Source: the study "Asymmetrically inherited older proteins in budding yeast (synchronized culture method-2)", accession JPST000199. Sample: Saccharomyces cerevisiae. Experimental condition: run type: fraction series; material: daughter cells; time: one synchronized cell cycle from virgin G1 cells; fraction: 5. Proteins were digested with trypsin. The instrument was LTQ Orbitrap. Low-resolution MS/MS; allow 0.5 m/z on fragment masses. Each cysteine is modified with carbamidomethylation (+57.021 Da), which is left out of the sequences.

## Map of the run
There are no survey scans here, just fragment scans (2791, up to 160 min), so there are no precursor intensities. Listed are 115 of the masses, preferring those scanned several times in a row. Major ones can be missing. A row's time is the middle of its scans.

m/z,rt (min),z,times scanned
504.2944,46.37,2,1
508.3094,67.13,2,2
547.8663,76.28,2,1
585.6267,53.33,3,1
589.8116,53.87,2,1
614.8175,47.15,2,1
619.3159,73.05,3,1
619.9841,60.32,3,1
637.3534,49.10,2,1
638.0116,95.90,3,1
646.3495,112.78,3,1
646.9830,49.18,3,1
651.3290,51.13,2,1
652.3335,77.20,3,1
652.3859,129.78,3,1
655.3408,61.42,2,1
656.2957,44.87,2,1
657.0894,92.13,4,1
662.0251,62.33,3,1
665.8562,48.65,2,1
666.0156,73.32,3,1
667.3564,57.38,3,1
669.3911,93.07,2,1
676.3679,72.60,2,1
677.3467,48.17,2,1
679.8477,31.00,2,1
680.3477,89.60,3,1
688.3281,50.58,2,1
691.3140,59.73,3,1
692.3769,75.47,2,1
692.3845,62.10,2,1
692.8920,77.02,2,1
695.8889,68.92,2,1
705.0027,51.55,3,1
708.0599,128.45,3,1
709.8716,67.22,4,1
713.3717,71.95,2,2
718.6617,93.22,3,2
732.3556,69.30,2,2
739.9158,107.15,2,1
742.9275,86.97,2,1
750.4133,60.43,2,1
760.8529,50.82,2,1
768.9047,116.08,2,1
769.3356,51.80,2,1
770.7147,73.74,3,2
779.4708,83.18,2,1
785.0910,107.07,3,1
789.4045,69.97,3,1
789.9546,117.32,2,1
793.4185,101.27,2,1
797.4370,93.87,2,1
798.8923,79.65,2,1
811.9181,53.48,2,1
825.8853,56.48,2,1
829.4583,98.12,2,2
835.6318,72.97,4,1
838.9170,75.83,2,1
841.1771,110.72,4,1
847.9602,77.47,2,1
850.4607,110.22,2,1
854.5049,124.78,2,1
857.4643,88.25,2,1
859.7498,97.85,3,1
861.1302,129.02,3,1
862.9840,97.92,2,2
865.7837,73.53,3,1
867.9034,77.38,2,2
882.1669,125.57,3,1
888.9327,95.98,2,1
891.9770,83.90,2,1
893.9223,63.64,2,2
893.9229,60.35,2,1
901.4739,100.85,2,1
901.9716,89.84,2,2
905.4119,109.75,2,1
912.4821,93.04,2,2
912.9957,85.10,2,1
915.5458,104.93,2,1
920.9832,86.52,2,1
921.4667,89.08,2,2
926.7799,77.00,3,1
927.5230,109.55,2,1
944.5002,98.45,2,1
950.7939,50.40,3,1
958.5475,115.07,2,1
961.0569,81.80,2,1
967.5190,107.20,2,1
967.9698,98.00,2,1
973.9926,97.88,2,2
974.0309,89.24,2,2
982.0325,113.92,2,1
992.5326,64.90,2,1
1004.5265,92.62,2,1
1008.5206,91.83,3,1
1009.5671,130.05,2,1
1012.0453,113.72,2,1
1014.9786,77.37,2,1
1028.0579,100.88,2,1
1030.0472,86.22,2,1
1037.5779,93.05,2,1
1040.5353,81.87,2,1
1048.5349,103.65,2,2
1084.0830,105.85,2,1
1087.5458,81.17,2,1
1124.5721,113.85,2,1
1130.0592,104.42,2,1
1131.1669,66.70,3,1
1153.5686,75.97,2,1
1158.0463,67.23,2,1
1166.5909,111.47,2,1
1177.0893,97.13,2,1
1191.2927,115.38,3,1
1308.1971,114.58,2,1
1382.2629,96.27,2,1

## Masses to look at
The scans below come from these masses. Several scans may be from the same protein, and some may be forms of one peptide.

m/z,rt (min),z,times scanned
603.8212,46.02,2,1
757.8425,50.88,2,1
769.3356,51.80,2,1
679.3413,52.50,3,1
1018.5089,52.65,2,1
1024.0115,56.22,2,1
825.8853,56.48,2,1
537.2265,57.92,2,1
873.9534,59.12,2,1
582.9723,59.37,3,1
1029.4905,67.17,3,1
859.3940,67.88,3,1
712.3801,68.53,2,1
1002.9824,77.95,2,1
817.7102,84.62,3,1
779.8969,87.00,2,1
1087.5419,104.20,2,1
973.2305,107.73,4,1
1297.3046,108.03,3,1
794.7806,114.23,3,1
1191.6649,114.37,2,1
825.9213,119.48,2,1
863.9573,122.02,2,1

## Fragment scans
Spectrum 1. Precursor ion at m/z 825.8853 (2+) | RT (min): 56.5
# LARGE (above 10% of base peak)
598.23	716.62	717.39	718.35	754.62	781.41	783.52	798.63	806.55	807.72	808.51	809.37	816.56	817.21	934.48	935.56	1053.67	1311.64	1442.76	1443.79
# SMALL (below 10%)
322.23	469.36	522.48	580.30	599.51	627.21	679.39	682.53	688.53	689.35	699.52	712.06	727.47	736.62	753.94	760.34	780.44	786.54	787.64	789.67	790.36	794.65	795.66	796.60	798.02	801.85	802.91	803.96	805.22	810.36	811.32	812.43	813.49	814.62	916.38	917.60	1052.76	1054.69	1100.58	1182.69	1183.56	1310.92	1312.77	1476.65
Peptide matches:
  HAMEELPGTQFNDR(+6.02) (medium, 65%)
Fragment assignments:
786.54 → y6
1053.67 → y9
1182.69 → y10
1311.64 → y11
1442.76 → y12
469.36 → b4
598.23 → b5
322.23 → b3-H2O
580.30 → b5-H2O
790.36 → b7-H2O
780.44 → a7
817.21 → parent-H2O²⁺
1054.69 → y9+i
1183.56 → y10+i
1312.77 → y11+i
1443.79 → y12+i

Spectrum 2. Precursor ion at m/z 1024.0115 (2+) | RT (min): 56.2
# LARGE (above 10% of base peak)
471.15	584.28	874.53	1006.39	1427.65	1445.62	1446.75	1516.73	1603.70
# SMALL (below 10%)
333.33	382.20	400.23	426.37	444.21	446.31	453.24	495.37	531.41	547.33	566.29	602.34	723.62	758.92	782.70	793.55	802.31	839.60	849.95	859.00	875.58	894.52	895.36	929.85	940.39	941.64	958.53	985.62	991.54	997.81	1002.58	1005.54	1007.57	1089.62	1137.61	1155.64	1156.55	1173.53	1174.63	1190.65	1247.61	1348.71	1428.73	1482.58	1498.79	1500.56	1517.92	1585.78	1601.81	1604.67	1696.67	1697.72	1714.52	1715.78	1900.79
Peptide matches:
  TSAAISAPTGTSQPTETIGEK (high, 99%)
Fragment assignments:
333.33 → y3
446.31 → y4
547.33 → y5
874.53 → y8
1002.58 → y9
1089.62 → y10
1190.65 → y11
1247.61 → y12
1445.62 → y14
723.62 → y14²⁺
1516.73 → y15
758.92 → y15²⁺
1603.70 → y16
802.31 → y16²⁺
859.00 → y17²⁺
894.52 → y18²⁺
444.21 → b5
602.34 → b7
958.53 → b11
1173.53 → b13
1500.56 → b16
1601.81 → b17
1900.79 → b20
985.62 → y9-NH3
1427.65 → y14-H2O
1498.79 → y15-H2O
1585.78 → y16-H2O
584.28 → b7-H2O
940.39 → b11-H2O
1155.64 → b13-H2O
1482.58 → b16-H2O
1696.67 → b18-H2O
875.58 → y8+i
1174.63 → b13+i
1446.75 → y14+i
1517.92 → y15+i
1604.67 → y16+i

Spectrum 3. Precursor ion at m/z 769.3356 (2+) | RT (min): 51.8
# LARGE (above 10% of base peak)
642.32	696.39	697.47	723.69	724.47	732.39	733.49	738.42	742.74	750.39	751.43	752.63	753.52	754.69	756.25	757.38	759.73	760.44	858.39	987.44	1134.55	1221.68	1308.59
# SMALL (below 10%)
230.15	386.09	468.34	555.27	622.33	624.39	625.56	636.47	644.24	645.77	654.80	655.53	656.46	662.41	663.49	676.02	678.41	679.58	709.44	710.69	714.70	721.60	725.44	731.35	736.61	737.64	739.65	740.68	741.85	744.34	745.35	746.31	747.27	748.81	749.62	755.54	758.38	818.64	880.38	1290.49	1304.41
Peptide matches:
  TQSSFESESSSFSK (high, 99%)
Fragment assignments:
468.34 → y4
555.27 → y5
642.32 → y6
858.39 → y8
987.44 → y9
1134.55 → y10
1221.68 → y11
1308.59 → y12
654.80 → y12²⁺
230.15 → b2
1304.41 → b12
624.39 → y6-H2O
1290.49 → y12-H2O
645.77 → y12-H2O²⁺
662.41 → b6-H2O
750.39 → b7-NH3
760.44 → parent-H2O²⁺

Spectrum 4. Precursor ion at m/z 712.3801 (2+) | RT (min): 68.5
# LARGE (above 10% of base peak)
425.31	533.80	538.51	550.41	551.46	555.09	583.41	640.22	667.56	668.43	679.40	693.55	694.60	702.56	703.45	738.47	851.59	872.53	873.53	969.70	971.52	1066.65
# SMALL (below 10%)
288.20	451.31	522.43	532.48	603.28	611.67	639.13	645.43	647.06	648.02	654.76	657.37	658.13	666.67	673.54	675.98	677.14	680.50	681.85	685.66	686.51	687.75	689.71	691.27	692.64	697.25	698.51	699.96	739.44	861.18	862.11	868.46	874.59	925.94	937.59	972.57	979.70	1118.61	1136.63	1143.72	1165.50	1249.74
Peptide matches:
  EEVSQLAELHLR (high, 99%)
Fragment assignments:
288.20 → y2
425.31 → y3
538.51 → y4
667.56 → y5
738.47 → y6
851.59 → y7
979.70 → y8
1066.65 → y9
533.80 → y9²⁺
583.41 → y10²⁺
648.02 → y11²⁺
1136.63 → b10
1249.74 → b11
639.13 → y11-H2O²⁺
868.46 → b8-H2O
1118.61 → b10-H2O
971.52 → a9
703.45 → parent-H2O²⁺

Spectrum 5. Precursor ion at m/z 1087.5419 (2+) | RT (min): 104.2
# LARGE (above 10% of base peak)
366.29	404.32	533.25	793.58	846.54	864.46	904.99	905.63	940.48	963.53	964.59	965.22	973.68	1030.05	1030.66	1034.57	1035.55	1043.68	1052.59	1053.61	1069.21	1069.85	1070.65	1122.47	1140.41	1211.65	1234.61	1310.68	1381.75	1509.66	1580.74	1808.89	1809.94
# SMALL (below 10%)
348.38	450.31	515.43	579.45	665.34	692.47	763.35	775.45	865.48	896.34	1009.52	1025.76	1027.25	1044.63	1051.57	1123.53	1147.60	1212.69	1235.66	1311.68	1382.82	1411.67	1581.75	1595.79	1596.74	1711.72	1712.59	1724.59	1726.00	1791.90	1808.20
Peptide matches:
  DLHPMAQFSIAVTALESESK (high, 99%)
Fragment assignments:
450.31 → y4
579.45 → y5
692.47 → y6
763.35 → y7
864.46 → y8
963.53 → y9
1034.57 → y10
1147.60 → y11
1234.61 → y12
1381.75 → y13
1509.66 → y14
1580.74 → y15
1808.89 → y17
904.99 → y17²⁺
973.68 → y18²⁺
1030.05 → y19²⁺
366.29 → b3
665.34 → b6
793.58 → b7
940.48 → b8
1211.65 → b11
1310.68 → b12
1411.67 → b13
1595.79 → b15
846.54 → y8-H2O
1791.90 → y17-NH3
964.59 → y18-H2O²⁺
775.45 → b7-H2O
1009.52 → b9-H2O
1122.47 → b10-H2O
865.48 → y8+i
1035.55 → y10+i
1212.69 → b11+i
1235.66 → y12+i
1311.68 → b12+i
1382.82 → y13+i
1581.75 → y15+i
1596.74 → b15+i
1809.94 → y17+i

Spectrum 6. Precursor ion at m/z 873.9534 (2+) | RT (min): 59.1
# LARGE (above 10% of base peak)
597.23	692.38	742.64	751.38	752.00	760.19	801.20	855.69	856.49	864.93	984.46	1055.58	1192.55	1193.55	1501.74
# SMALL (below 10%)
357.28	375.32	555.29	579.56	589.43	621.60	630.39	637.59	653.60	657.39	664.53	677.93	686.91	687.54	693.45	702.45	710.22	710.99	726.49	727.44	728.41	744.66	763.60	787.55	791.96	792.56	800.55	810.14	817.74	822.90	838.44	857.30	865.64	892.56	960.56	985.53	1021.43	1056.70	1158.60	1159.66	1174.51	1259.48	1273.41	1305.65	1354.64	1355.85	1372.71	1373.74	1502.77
Peptide matches:
  IDVNIHAEEHTIEVK (high, 99%)
Fragment assignments:
375.32 → y3
589.43 → y5
726.49 → y6
855.69 → y7
984.46 → y8
1055.58 → y9
1192.55 → y10
597.23 → y10²⁺
1305.65 → y11
653.60 → y11²⁺
710.22 → y12²⁺
760.19 → y13²⁺
555.29 → b5
692.38 → b6
763.60 → b7
892.56 → b8
1021.43 → b9
1158.60 → b10
1259.48 → b11
1372.71 → b12
1501.74 → b13
751.38 → b13²⁺
801.20 → b14²⁺
357.28 → y3-H2O
838.44 → y7-NH3
1174.51 → y10-H2O
1354.64 → b12-H2O
664.53 → a6
864.93 → parent-H2O²⁺
693.45 → b6+i
727.44 → y6+i
985.53 → y8+i
1056.70 → y9+i
1193.55 → y10+i
1373.74 → b12+i
1502.77 → b13+i

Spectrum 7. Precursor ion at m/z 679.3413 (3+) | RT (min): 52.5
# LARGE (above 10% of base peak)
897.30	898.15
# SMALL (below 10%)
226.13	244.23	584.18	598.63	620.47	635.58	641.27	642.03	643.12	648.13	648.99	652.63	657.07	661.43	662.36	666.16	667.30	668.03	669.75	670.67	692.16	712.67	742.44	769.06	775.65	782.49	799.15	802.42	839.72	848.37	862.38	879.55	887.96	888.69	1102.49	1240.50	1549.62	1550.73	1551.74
Peptide matches:
  DKPVIIMHGQDDTINDPK (high, 99%)
Fragment assignments:
799.15 → y14²⁺
641.27 → y17³⁺
897.30 → y16²⁺ or b16²⁺

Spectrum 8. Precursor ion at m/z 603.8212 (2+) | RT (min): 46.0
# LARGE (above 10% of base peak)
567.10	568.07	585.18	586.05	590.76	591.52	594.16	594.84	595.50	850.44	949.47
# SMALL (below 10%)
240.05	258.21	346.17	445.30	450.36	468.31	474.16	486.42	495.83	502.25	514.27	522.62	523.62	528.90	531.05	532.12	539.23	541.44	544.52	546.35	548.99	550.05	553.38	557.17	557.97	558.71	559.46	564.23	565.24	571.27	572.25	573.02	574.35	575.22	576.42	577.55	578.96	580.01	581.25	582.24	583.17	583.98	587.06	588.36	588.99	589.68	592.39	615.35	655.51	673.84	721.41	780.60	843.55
Peptide matches:
  EKVEFEVAQK (high, 99%)
Fragment assignments:
346.17 → y3
445.30 → y4
574.35 → y5
721.41 → y6
850.44 → y7
949.47 → y8
486.42 → b4
240.05 → b2-H2O
468.31 → b4-H2O
615.35 → b5-H2O
843.55 → b7-H2O
594.84 → parent-H2O²⁺
575.22 → y5+i

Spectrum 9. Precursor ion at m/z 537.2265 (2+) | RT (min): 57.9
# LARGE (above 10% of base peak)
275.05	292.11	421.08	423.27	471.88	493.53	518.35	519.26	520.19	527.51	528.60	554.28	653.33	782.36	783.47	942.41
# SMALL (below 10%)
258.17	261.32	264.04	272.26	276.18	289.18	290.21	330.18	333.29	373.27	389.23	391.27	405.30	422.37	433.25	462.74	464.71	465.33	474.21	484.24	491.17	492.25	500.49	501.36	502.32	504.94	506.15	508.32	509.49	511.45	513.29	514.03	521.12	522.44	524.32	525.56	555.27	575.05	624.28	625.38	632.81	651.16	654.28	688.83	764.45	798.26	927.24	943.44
Peptide matches:
  MCEVMFEK (high, 99%)
Fragment assignments:
276.18 → y2
423.27 → y3
554.28 → y4
653.33 → y5
782.36 → y6
942.41 → y7
471.88 → y7²⁺
292.11 → b2
421.08 → b3
520.19 → b4
651.16 → b5
798.26 → b6
927.24 → b7
258.17 → y2-H2O
764.45 → y6-H2O
275.05 → b2-NH3
264.04 → a2
521.12 → b4+i
555.27 → y4+i
654.28 → y5+i
783.47 → y6+i
943.44 → y7+i

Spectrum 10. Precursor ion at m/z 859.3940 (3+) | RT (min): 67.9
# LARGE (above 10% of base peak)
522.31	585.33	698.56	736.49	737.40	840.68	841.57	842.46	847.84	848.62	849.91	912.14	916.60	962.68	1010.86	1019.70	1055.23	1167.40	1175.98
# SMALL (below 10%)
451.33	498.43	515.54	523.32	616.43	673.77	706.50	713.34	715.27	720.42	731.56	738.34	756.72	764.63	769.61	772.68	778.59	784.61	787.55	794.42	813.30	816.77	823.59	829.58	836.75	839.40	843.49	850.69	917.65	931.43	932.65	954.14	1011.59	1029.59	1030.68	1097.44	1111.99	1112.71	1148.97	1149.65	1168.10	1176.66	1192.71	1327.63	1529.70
Peptide matches:
  QPQNANTPTYDDSDISMISHVSR (high, 99%)
Fragment assignments:
498.43 → y4
585.33 → y5
698.56 → y6
829.58 → y7
916.60 → y8
1029.59 → y9
515.54 → y9²⁺
731.56 → y13²⁺
912.14 → y16²⁺
962.68 → y17²⁺
1019.70 → y18²⁺
1055.23 → y19²⁺
1175.98 → y21²⁺
1010.86 → y18-H2O²⁺
1167.40 → y21-H2O²⁺
778.59 → y21-H2O³⁺
451.33 → b4-NH3
522.31 → b5-NH3
736.49 → b7-H2O
737.40 → b7-NH3
1327.63 → b12-H2O
1529.70 → b14-H2O
523.32 → b5-NH3+i
738.34 → b7-NH3+i
917.65 → y8+i

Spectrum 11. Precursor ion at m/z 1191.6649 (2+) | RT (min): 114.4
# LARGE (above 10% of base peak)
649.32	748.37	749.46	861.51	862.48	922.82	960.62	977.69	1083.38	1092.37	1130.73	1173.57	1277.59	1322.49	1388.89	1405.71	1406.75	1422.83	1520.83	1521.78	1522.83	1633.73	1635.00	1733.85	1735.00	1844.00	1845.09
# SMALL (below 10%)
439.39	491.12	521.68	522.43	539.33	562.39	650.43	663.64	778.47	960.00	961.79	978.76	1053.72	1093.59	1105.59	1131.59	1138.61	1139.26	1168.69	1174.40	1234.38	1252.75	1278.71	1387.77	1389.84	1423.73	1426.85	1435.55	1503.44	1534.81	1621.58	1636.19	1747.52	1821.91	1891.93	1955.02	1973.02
Peptide matches:
  AKPLEPILDQFGLVLVSASEQK (high, 99%)
Fragment assignments:
491.12 → y4
562.39 → y5
649.32 → y6
748.37 → y7
861.51 → y8
1130.73 → y11
1277.59 → y12
1405.71 → y13
1520.83 → y14
1633.73 → y15
1844.00 → y17
922.82 → y17²⁺
1973.02 → y18
1092.37 → y20²⁺
539.33 → b5
977.69 → b9
1105.59 → b10
1252.75 → b11
1422.83 → b13
1521.78 → b14
1635.00 → b15
1733.85 → b16
1891.93 → b18
1387.77 → y13-H2O
1955.02 → y18-H2O
1083.38 → y20-H2O²⁺
522.43 → b5-NH3
960.62 → y9 or b9-NH3
650.43 → y6+i
978.76 → b9+i
1131.59 → y11+i
1278.71 → y12+i
1406.75 → y13+i
1423.73 → b13+i
1522.83 → b14+i
1636.19 → b15+i
1735.00 → b16+i
1845.09 → y17+i

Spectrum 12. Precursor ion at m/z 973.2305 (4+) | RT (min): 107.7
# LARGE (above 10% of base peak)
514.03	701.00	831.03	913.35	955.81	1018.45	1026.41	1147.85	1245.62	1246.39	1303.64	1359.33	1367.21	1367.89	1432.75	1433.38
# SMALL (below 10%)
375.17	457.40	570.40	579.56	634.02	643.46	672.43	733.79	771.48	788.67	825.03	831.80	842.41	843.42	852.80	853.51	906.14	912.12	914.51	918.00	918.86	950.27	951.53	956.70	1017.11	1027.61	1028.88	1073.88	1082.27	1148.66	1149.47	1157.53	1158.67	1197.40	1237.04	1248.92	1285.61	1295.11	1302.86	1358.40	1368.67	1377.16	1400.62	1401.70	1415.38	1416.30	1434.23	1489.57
Peptide matches:
  AMKDPEVAAIMQDPVMQSILQQAQQNPAALQEHMK (high, 99%)
Fragment assignments:
918.00 → y16²⁺
1018.45 → y18²⁺
1147.85 → y20²⁺
1245.62 → y22²⁺
831.03 → y22³⁺
1367.21 → y24²⁺
912.12 → y24³⁺
1432.75 → y25²⁺
955.81 → y25³⁺
1489.57 → y26²⁺
771.48 → b7
842.41 → b8
913.35 → b9
1026.41 → b10
514.03 → b10²⁺
1157.53 → b11
1285.61 → b12
643.46 → b12²⁺
1400.62 → b13
701.00 → b13²⁺
1358.40 → y24-H2O²⁺
1303.64 → y23²⁺ or b24-H2O²⁺
843.42 → b8+i
914.51 → b9+i
1158.67 → b11+i
1401.70 → b13+i

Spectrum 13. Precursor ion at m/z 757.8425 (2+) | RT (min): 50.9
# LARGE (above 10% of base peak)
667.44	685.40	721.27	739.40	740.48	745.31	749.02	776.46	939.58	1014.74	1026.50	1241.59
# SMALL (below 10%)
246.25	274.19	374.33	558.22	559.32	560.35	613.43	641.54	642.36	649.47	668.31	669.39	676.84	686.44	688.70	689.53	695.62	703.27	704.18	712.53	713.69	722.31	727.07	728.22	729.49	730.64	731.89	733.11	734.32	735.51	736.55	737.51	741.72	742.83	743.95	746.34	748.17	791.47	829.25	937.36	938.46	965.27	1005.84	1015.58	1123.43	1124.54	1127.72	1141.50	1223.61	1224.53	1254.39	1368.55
Peptide matches:
  CINTSYSEGELNK (high, 99%)
Fragment assignments:
374.33 → y3
560.35 → y5
689.53 → y6
776.46 → y7
939.58 → y8
1026.50 → y9
1127.72 → y10
1241.59 → y11
274.19 → b2
739.40 → b6
1141.50 → b10
1368.55 → b12
1223.61 → y11-H2O
558.22 → b5-H2O
721.27 → b6-H2O
937.36 → b8-H2O
938.46 → b8-NH3
1123.43 → b10-H2O
246.25 → a2
749.02 → parent-H2O²⁺
740.48 → b6+i

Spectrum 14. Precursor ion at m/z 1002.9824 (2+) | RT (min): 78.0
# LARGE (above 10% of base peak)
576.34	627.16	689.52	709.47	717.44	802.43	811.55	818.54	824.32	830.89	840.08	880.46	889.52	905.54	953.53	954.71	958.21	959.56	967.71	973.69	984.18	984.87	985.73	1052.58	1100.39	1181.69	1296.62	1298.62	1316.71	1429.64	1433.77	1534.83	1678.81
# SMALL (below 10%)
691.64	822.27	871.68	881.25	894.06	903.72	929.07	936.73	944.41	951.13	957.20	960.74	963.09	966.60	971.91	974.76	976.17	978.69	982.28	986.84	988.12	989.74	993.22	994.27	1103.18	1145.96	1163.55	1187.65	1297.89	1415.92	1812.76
Peptide matches:
  NIVGSTHDEFSELSNSIR (high, 99%)
Fragment assignments:
576.34 → y5
689.52 → y6
818.54 → y7
905.54 → y8
1052.58 → y9
1181.69 → y10
1296.62 → y11
1433.77 → y12
717.44 → y12²⁺
1534.83 → y13
811.55 → y14²⁺
1678.81 → y15
840.08 → y15²⁺
889.52 → y16²⁺
709.47 → b7
824.32 → b8
953.53 → b9
1187.65 → b11
1316.71 → b12
1429.64 → b13
1163.55 → y10-H2O
802.43 → y14-H2O²⁺
880.46 → y16-H2O²⁺
1298.62 → b12-H2O
994.27 → parent-H2O²⁺

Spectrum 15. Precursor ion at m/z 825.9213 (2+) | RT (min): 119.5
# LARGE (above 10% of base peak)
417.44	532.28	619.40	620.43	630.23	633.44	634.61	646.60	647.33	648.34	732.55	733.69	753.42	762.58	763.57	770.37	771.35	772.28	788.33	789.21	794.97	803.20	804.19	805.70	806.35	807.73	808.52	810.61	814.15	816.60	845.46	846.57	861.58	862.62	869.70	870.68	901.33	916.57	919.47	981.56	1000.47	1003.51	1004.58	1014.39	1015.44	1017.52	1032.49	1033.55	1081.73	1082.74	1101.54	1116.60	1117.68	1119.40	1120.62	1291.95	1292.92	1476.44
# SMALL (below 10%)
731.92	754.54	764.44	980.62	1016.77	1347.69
Peptide matches:
  CSSSLISALISDIER (high, 99%)
Fragment assignments:
532.28 → y4
619.40 → y5
732.55 → y6
845.46 → y7
916.57 → y8
1003.51 → y9
1116.60 → y10
648.34 → b6
806.35 → b8
919.47 → b9
1032.49 → b10
1347.69 → b13
630.23 → b6-H2O
788.33 → b8-H2O
1101.54 → b11-H2O
816.60 → parent-H2O²⁺
620.43 → y5+i
733.69 → y6+i
789.21 → b8-H2O+i
846.57 → y7+i
1004.58 → y9+i
1033.55 → b10+i
1117.68 → y10+i

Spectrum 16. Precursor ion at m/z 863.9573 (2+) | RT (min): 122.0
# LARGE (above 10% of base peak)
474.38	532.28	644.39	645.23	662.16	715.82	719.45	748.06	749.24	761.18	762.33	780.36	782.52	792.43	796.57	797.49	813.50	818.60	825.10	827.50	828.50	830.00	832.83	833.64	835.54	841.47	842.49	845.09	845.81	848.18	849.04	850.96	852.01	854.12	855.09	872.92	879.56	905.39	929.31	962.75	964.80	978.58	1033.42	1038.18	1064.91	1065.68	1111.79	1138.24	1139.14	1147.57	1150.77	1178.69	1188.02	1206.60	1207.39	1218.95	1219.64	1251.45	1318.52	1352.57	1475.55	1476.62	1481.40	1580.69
Peptide matches:
  QFSWISVVNDLVGEK(+6.02) (medium, 70%)
Fragment assignments:
780.36 → y7
879.56 → y8
978.58 → y9
1065.68 → y10
1178.69 → y11
662.16 → b5
532.28 → b4-NH3
644.39 → b5-H2O
645.23 → b5-NH3

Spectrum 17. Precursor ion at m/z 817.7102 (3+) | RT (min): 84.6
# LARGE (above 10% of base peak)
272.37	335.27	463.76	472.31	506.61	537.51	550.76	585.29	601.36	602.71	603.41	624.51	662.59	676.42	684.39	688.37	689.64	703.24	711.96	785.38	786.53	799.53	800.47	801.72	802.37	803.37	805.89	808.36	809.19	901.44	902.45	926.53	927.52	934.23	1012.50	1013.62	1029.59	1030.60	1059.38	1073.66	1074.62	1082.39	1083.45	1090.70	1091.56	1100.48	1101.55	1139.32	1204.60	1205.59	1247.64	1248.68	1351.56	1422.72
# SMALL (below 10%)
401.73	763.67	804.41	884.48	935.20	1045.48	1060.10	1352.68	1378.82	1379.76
Peptide matches:
  RDPTDVELFMFAQVNSEHCR (high, 99%)
Fragment assignments:
335.27 → y2
472.31 → y3
601.36 → y4
688.37 → y5
802.37 → y6
401.73 → y6²⁺
901.44 → y7
1029.59 → y8
1100.48 → y9
1247.64 → y10
624.51 → y10²⁺
1378.82 → y11
763.67 → y12²⁺
934.23 → y15²⁺
1090.70 → y18²⁺
585.29 → b5
684.39 → b6
926.53 → b8
463.76 → b8²⁺
1073.66 → b9
537.51 → b9²⁺
1204.60 → b10
602.71 → b10²⁺
1351.56 → b11
676.42 → b11²⁺
1422.72 → b12
711.96 → b12²⁺
1059.38 → b18²⁺
785.38 → y6-NH3
1012.50 → y8-NH3
884.48 → y14²⁺ or y7-NH3
1139.32 → b19²⁺ or y19-H2O²⁺
786.53 → y6-NH3+i
803.37 → y6+i
902.45 → y7+i
927.52 → b8+i
1013.62 → y8-NH3+i
1030.60 → y8+i
1074.62 → b9+i
1101.55 → y9+i
1205.59 → b10+i
1248.68 → y10+i
1352.68 → b11+i
1379.76 → y11+i

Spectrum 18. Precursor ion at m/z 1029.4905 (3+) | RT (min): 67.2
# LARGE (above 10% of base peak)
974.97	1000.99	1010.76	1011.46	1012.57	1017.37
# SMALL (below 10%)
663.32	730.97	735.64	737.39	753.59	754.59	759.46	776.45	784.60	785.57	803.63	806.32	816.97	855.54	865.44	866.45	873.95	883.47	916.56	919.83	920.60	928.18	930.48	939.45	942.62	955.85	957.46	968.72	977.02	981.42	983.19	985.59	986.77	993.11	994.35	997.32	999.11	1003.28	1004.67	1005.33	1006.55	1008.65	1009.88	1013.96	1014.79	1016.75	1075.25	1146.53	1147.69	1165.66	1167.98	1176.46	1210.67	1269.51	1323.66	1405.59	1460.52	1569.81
Peptide matches:
  QRPMTTAAEGALINDGPDTNLNANNTQMK (fairly high, 90%)
Fragment assignments:
735.64 → y6
920.60 → y8
1147.69 → y10
968.72 → b9-H2O

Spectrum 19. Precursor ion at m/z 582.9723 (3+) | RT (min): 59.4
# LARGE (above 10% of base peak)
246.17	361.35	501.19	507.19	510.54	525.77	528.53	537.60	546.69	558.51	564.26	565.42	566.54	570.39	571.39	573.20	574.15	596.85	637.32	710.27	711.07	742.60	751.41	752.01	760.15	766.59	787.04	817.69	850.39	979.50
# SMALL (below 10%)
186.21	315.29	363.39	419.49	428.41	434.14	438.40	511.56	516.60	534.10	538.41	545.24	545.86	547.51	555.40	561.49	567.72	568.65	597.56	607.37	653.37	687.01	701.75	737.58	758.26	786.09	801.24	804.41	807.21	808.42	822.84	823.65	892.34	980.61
The same neutral mass as scan 6, at another charge and at about the same time. The peaks in common include that scan's b5, b8, b13²⁺, b14²⁺, y10²⁺, y11²⁺, y12²⁺ and y13²⁺.
Peptide matches:
  IDVNIHAEEHTIEVK (high, 99%)
Fragment assignments:
246.17 → y2
428.41 → y7²⁺
528.53 → y9²⁺
596.85 → y10²⁺
653.37 → y11²⁺
710.27 → y12²⁺
760.15 → y13²⁺
507.19 → y13³⁺
817.69 → y14²⁺
555.40 → b5
892.34 → b8
687.01 → b12²⁺
751.41 → b13²⁺
801.24 → b14²⁺
742.60 → b13-H2O²⁺

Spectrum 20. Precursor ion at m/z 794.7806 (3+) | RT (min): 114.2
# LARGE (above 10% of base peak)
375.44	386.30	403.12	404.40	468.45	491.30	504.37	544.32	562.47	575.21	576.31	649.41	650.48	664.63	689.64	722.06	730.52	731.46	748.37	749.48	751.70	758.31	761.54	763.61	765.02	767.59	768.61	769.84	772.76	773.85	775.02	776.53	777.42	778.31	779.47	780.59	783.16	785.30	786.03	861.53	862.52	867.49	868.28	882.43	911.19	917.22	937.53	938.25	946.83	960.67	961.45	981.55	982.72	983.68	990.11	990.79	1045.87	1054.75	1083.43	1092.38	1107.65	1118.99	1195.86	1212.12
The same neutral mass as scan 11, in a different charge state and at about the same time. The peaks in common include scan 11's y4, y5, y6, y7, y8 and y20²⁺.
Peptide matches:
  AKPLEPILDQFGLVLVSASEQK (high, 99%)
Fragment assignments:
404.40 → y3
491.30 → y4
562.47 → y5
649.41 → y6
748.37 → y7
861.53 → y8
960.67 → y9
1092.38 → y20²⁺
375.44 → b7²⁺
867.49 → b16²⁺
911.19 → b17²⁺
946.83 → b18²⁺
990.11 → b19²⁺
1054.75 → b20²⁺
1118.99 → b21²⁺
386.30 → y3-H2O
730.52 → y7-H2O
1045.87 → b20-H2O²⁺
650.48 → y6+i

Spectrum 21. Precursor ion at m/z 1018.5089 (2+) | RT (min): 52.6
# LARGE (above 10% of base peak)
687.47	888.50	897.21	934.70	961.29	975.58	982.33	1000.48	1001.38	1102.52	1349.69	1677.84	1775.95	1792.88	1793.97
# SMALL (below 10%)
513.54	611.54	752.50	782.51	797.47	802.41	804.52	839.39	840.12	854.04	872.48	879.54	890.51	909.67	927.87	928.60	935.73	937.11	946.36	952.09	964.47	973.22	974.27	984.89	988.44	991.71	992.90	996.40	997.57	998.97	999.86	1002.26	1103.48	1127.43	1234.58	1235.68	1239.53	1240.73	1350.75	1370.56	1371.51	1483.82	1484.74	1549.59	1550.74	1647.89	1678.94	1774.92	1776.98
Peptide matches:
  DKPVIIMHGQDDTINDPK (high, 99%)
Fragment assignments:
687.47 → y6
802.41 → y7
1102.52 → y10
1239.53 → y11
1370.56 → y12
1483.82 → y13
1792.88 → y16
961.29 → y17²⁺
797.47 → b7
934.70 → b8
1234.58 → b11
1349.69 → b12
1677.84 → b15
897.21 → y16²⁺ or b16²⁺
1775.95 → y16-NH3 or b16-NH3
935.73 → b8+i
1103.48 → y10+i
1235.68 → b11+i
1240.73 → y11+i
1350.75 → b12+i
1371.51 → y12+i
1484.74 → y13+i
1678.94 → b15+i
1793.97 → y16+i

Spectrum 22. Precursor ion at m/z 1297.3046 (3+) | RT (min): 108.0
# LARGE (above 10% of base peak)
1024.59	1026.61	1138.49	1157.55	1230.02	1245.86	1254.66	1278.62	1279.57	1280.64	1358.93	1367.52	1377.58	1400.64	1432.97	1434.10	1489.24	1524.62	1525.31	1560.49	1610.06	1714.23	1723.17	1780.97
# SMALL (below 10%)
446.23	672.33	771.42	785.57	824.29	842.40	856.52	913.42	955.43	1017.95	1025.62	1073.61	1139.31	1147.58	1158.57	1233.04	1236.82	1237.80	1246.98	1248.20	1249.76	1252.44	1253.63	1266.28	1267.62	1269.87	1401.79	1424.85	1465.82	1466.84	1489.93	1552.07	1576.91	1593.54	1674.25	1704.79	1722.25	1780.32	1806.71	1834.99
The same neutral mass as scan 12, at another charge and at about the same time. Shared peaks include scan 12's b10, b11, b13, y18²⁺, y20²⁺, y22²⁺, y25²⁺ and y26²⁺.
Peptide matches:
  AMKDPEVAAIMQDPVMQSILQQAQQNPAALQEHMK (high, 99%)
Fragment assignments:
856.52 → y7
1024.59 → y9
1138.49 → y10
1465.82 → y13
1834.99 → y16
1017.95 → y18²⁺
1147.58 → y20²⁺
1245.86 → y22²⁺
1432.97 → y25²⁺
1489.24 → y26²⁺
1524.62 → y27²⁺
1560.49 → y28²⁺
1723.17 → y31²⁺
1780.32 → y32²⁺
1230.02 → y33³⁺
446.23 → b4
771.42 → b7
842.40 → b8
913.42 → b9
1026.61 → b10
1157.55 → b11
1400.64 → b13
1377.58 → y12-NH3
1704.79 → y15-NH3
1236.82 → y22-H2O²⁺
824.29 → b8-H2O
1267.62 → b12-H2O
1367.52 → y24²⁺ or b25-H2O²⁺
1610.06 → y29²⁺ or b30²⁺
1025.62 → y9+i
1139.31 → y10+i
1158.57 → b11+i
1401.79 → b13+i
1466.84 → y13+i

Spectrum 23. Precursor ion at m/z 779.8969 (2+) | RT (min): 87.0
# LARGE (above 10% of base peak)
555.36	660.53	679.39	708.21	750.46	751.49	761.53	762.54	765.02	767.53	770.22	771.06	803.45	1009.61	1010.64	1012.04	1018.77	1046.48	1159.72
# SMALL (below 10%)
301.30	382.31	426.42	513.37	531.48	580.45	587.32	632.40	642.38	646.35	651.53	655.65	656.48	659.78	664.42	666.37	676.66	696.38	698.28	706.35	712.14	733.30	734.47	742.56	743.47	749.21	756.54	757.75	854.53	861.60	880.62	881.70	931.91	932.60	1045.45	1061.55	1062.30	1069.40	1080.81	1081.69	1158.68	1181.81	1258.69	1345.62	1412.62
Peptide matches:
  VNSVINEFTECLK(+6.02) (high, 99%)
Fragment assignments:
426.42 → y3
555.36 → y4
656.48 → y5
803.45 → y6
932.60 → y7
1046.48 → y8
1159.72 → y9
580.45 → y9²⁺
1258.69 → y10
301.30 → b3
513.37 → b5
756.54 → b7
664.42 → y11-H2O²⁺
382.31 → b4-H2O

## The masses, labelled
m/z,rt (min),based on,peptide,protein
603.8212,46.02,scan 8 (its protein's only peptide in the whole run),EKVEFEVAQK,YTA6 (rests on one peptide)
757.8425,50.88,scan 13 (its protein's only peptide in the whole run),CINTSYSEGELNK,TIM10 (rests on one peptide)
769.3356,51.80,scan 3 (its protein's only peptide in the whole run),TQSSFESESSSFSK,DSF2 (rests on one peptide)
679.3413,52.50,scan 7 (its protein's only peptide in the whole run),DKPVIIMHGQDDTINDPK,YJU3 (rests on one peptide)
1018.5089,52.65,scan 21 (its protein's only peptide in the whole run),DKPVIIMHGQDDTINDPK,YJU3 (rests on one peptide)
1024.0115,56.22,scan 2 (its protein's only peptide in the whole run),TSAAISAPTGTSQPTETIGEK,HOT1 (rests on one peptide)
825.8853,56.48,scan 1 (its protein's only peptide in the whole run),HAMEELPGTQFNDR(+6.02) (uncertain),"MUD2, if the peptide is right (rests on one peptide)"
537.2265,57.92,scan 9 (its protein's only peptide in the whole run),MCEVMFEK,ARP2 (rests on one peptide)
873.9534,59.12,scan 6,IDVNIHAEEHTIEVK,TOP2
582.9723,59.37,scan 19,IDVNIHAEEHTIEVK,TOP2
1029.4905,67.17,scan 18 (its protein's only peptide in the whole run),QRPMTTAAEGALINDGPDTNLNANNTQMK,GCR2 (rests on one peptide)
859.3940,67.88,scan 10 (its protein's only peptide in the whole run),QPQNANTPTYDDSDISMISHVSR,HOS3 (rests on one peptide)
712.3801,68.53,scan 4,EEVSQLAELHLR,UTP10
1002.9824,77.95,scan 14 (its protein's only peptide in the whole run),NIVGSTHDEFSELSNSIR,MRPL4 (rests on one peptide)
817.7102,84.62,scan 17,RDPTDVELFMFAQVNSEHCR,ADE6
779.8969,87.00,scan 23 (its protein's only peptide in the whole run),VNSVINEFTECLK(+6.02),YKR078W (rests on one peptide)
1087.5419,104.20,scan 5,DLHPMAQFSIAVTALESESK,CIT1 (or a close relative)
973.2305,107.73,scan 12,AMKDPEVAAIMQDPVMQSILQQAQQNPAALQEHMK,STI1
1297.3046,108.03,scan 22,AMKDPEVAAIMQDPVMQSILQQAQQNPAALQEHMK,STI1
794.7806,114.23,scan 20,AKPLEPILDQFGLVLVSASEQK,GCN1
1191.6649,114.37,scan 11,AKPLEPILDQFGLVLVSASEQK,GCN1
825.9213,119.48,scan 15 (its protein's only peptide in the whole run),CSSSLISALISDIER,CUL3 (rests on one peptide)
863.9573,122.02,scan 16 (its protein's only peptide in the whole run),QFSWISVVNDLVGEK(+6.02) (uncertain),"SIR3, if the peptide is right (rests on one peptide)"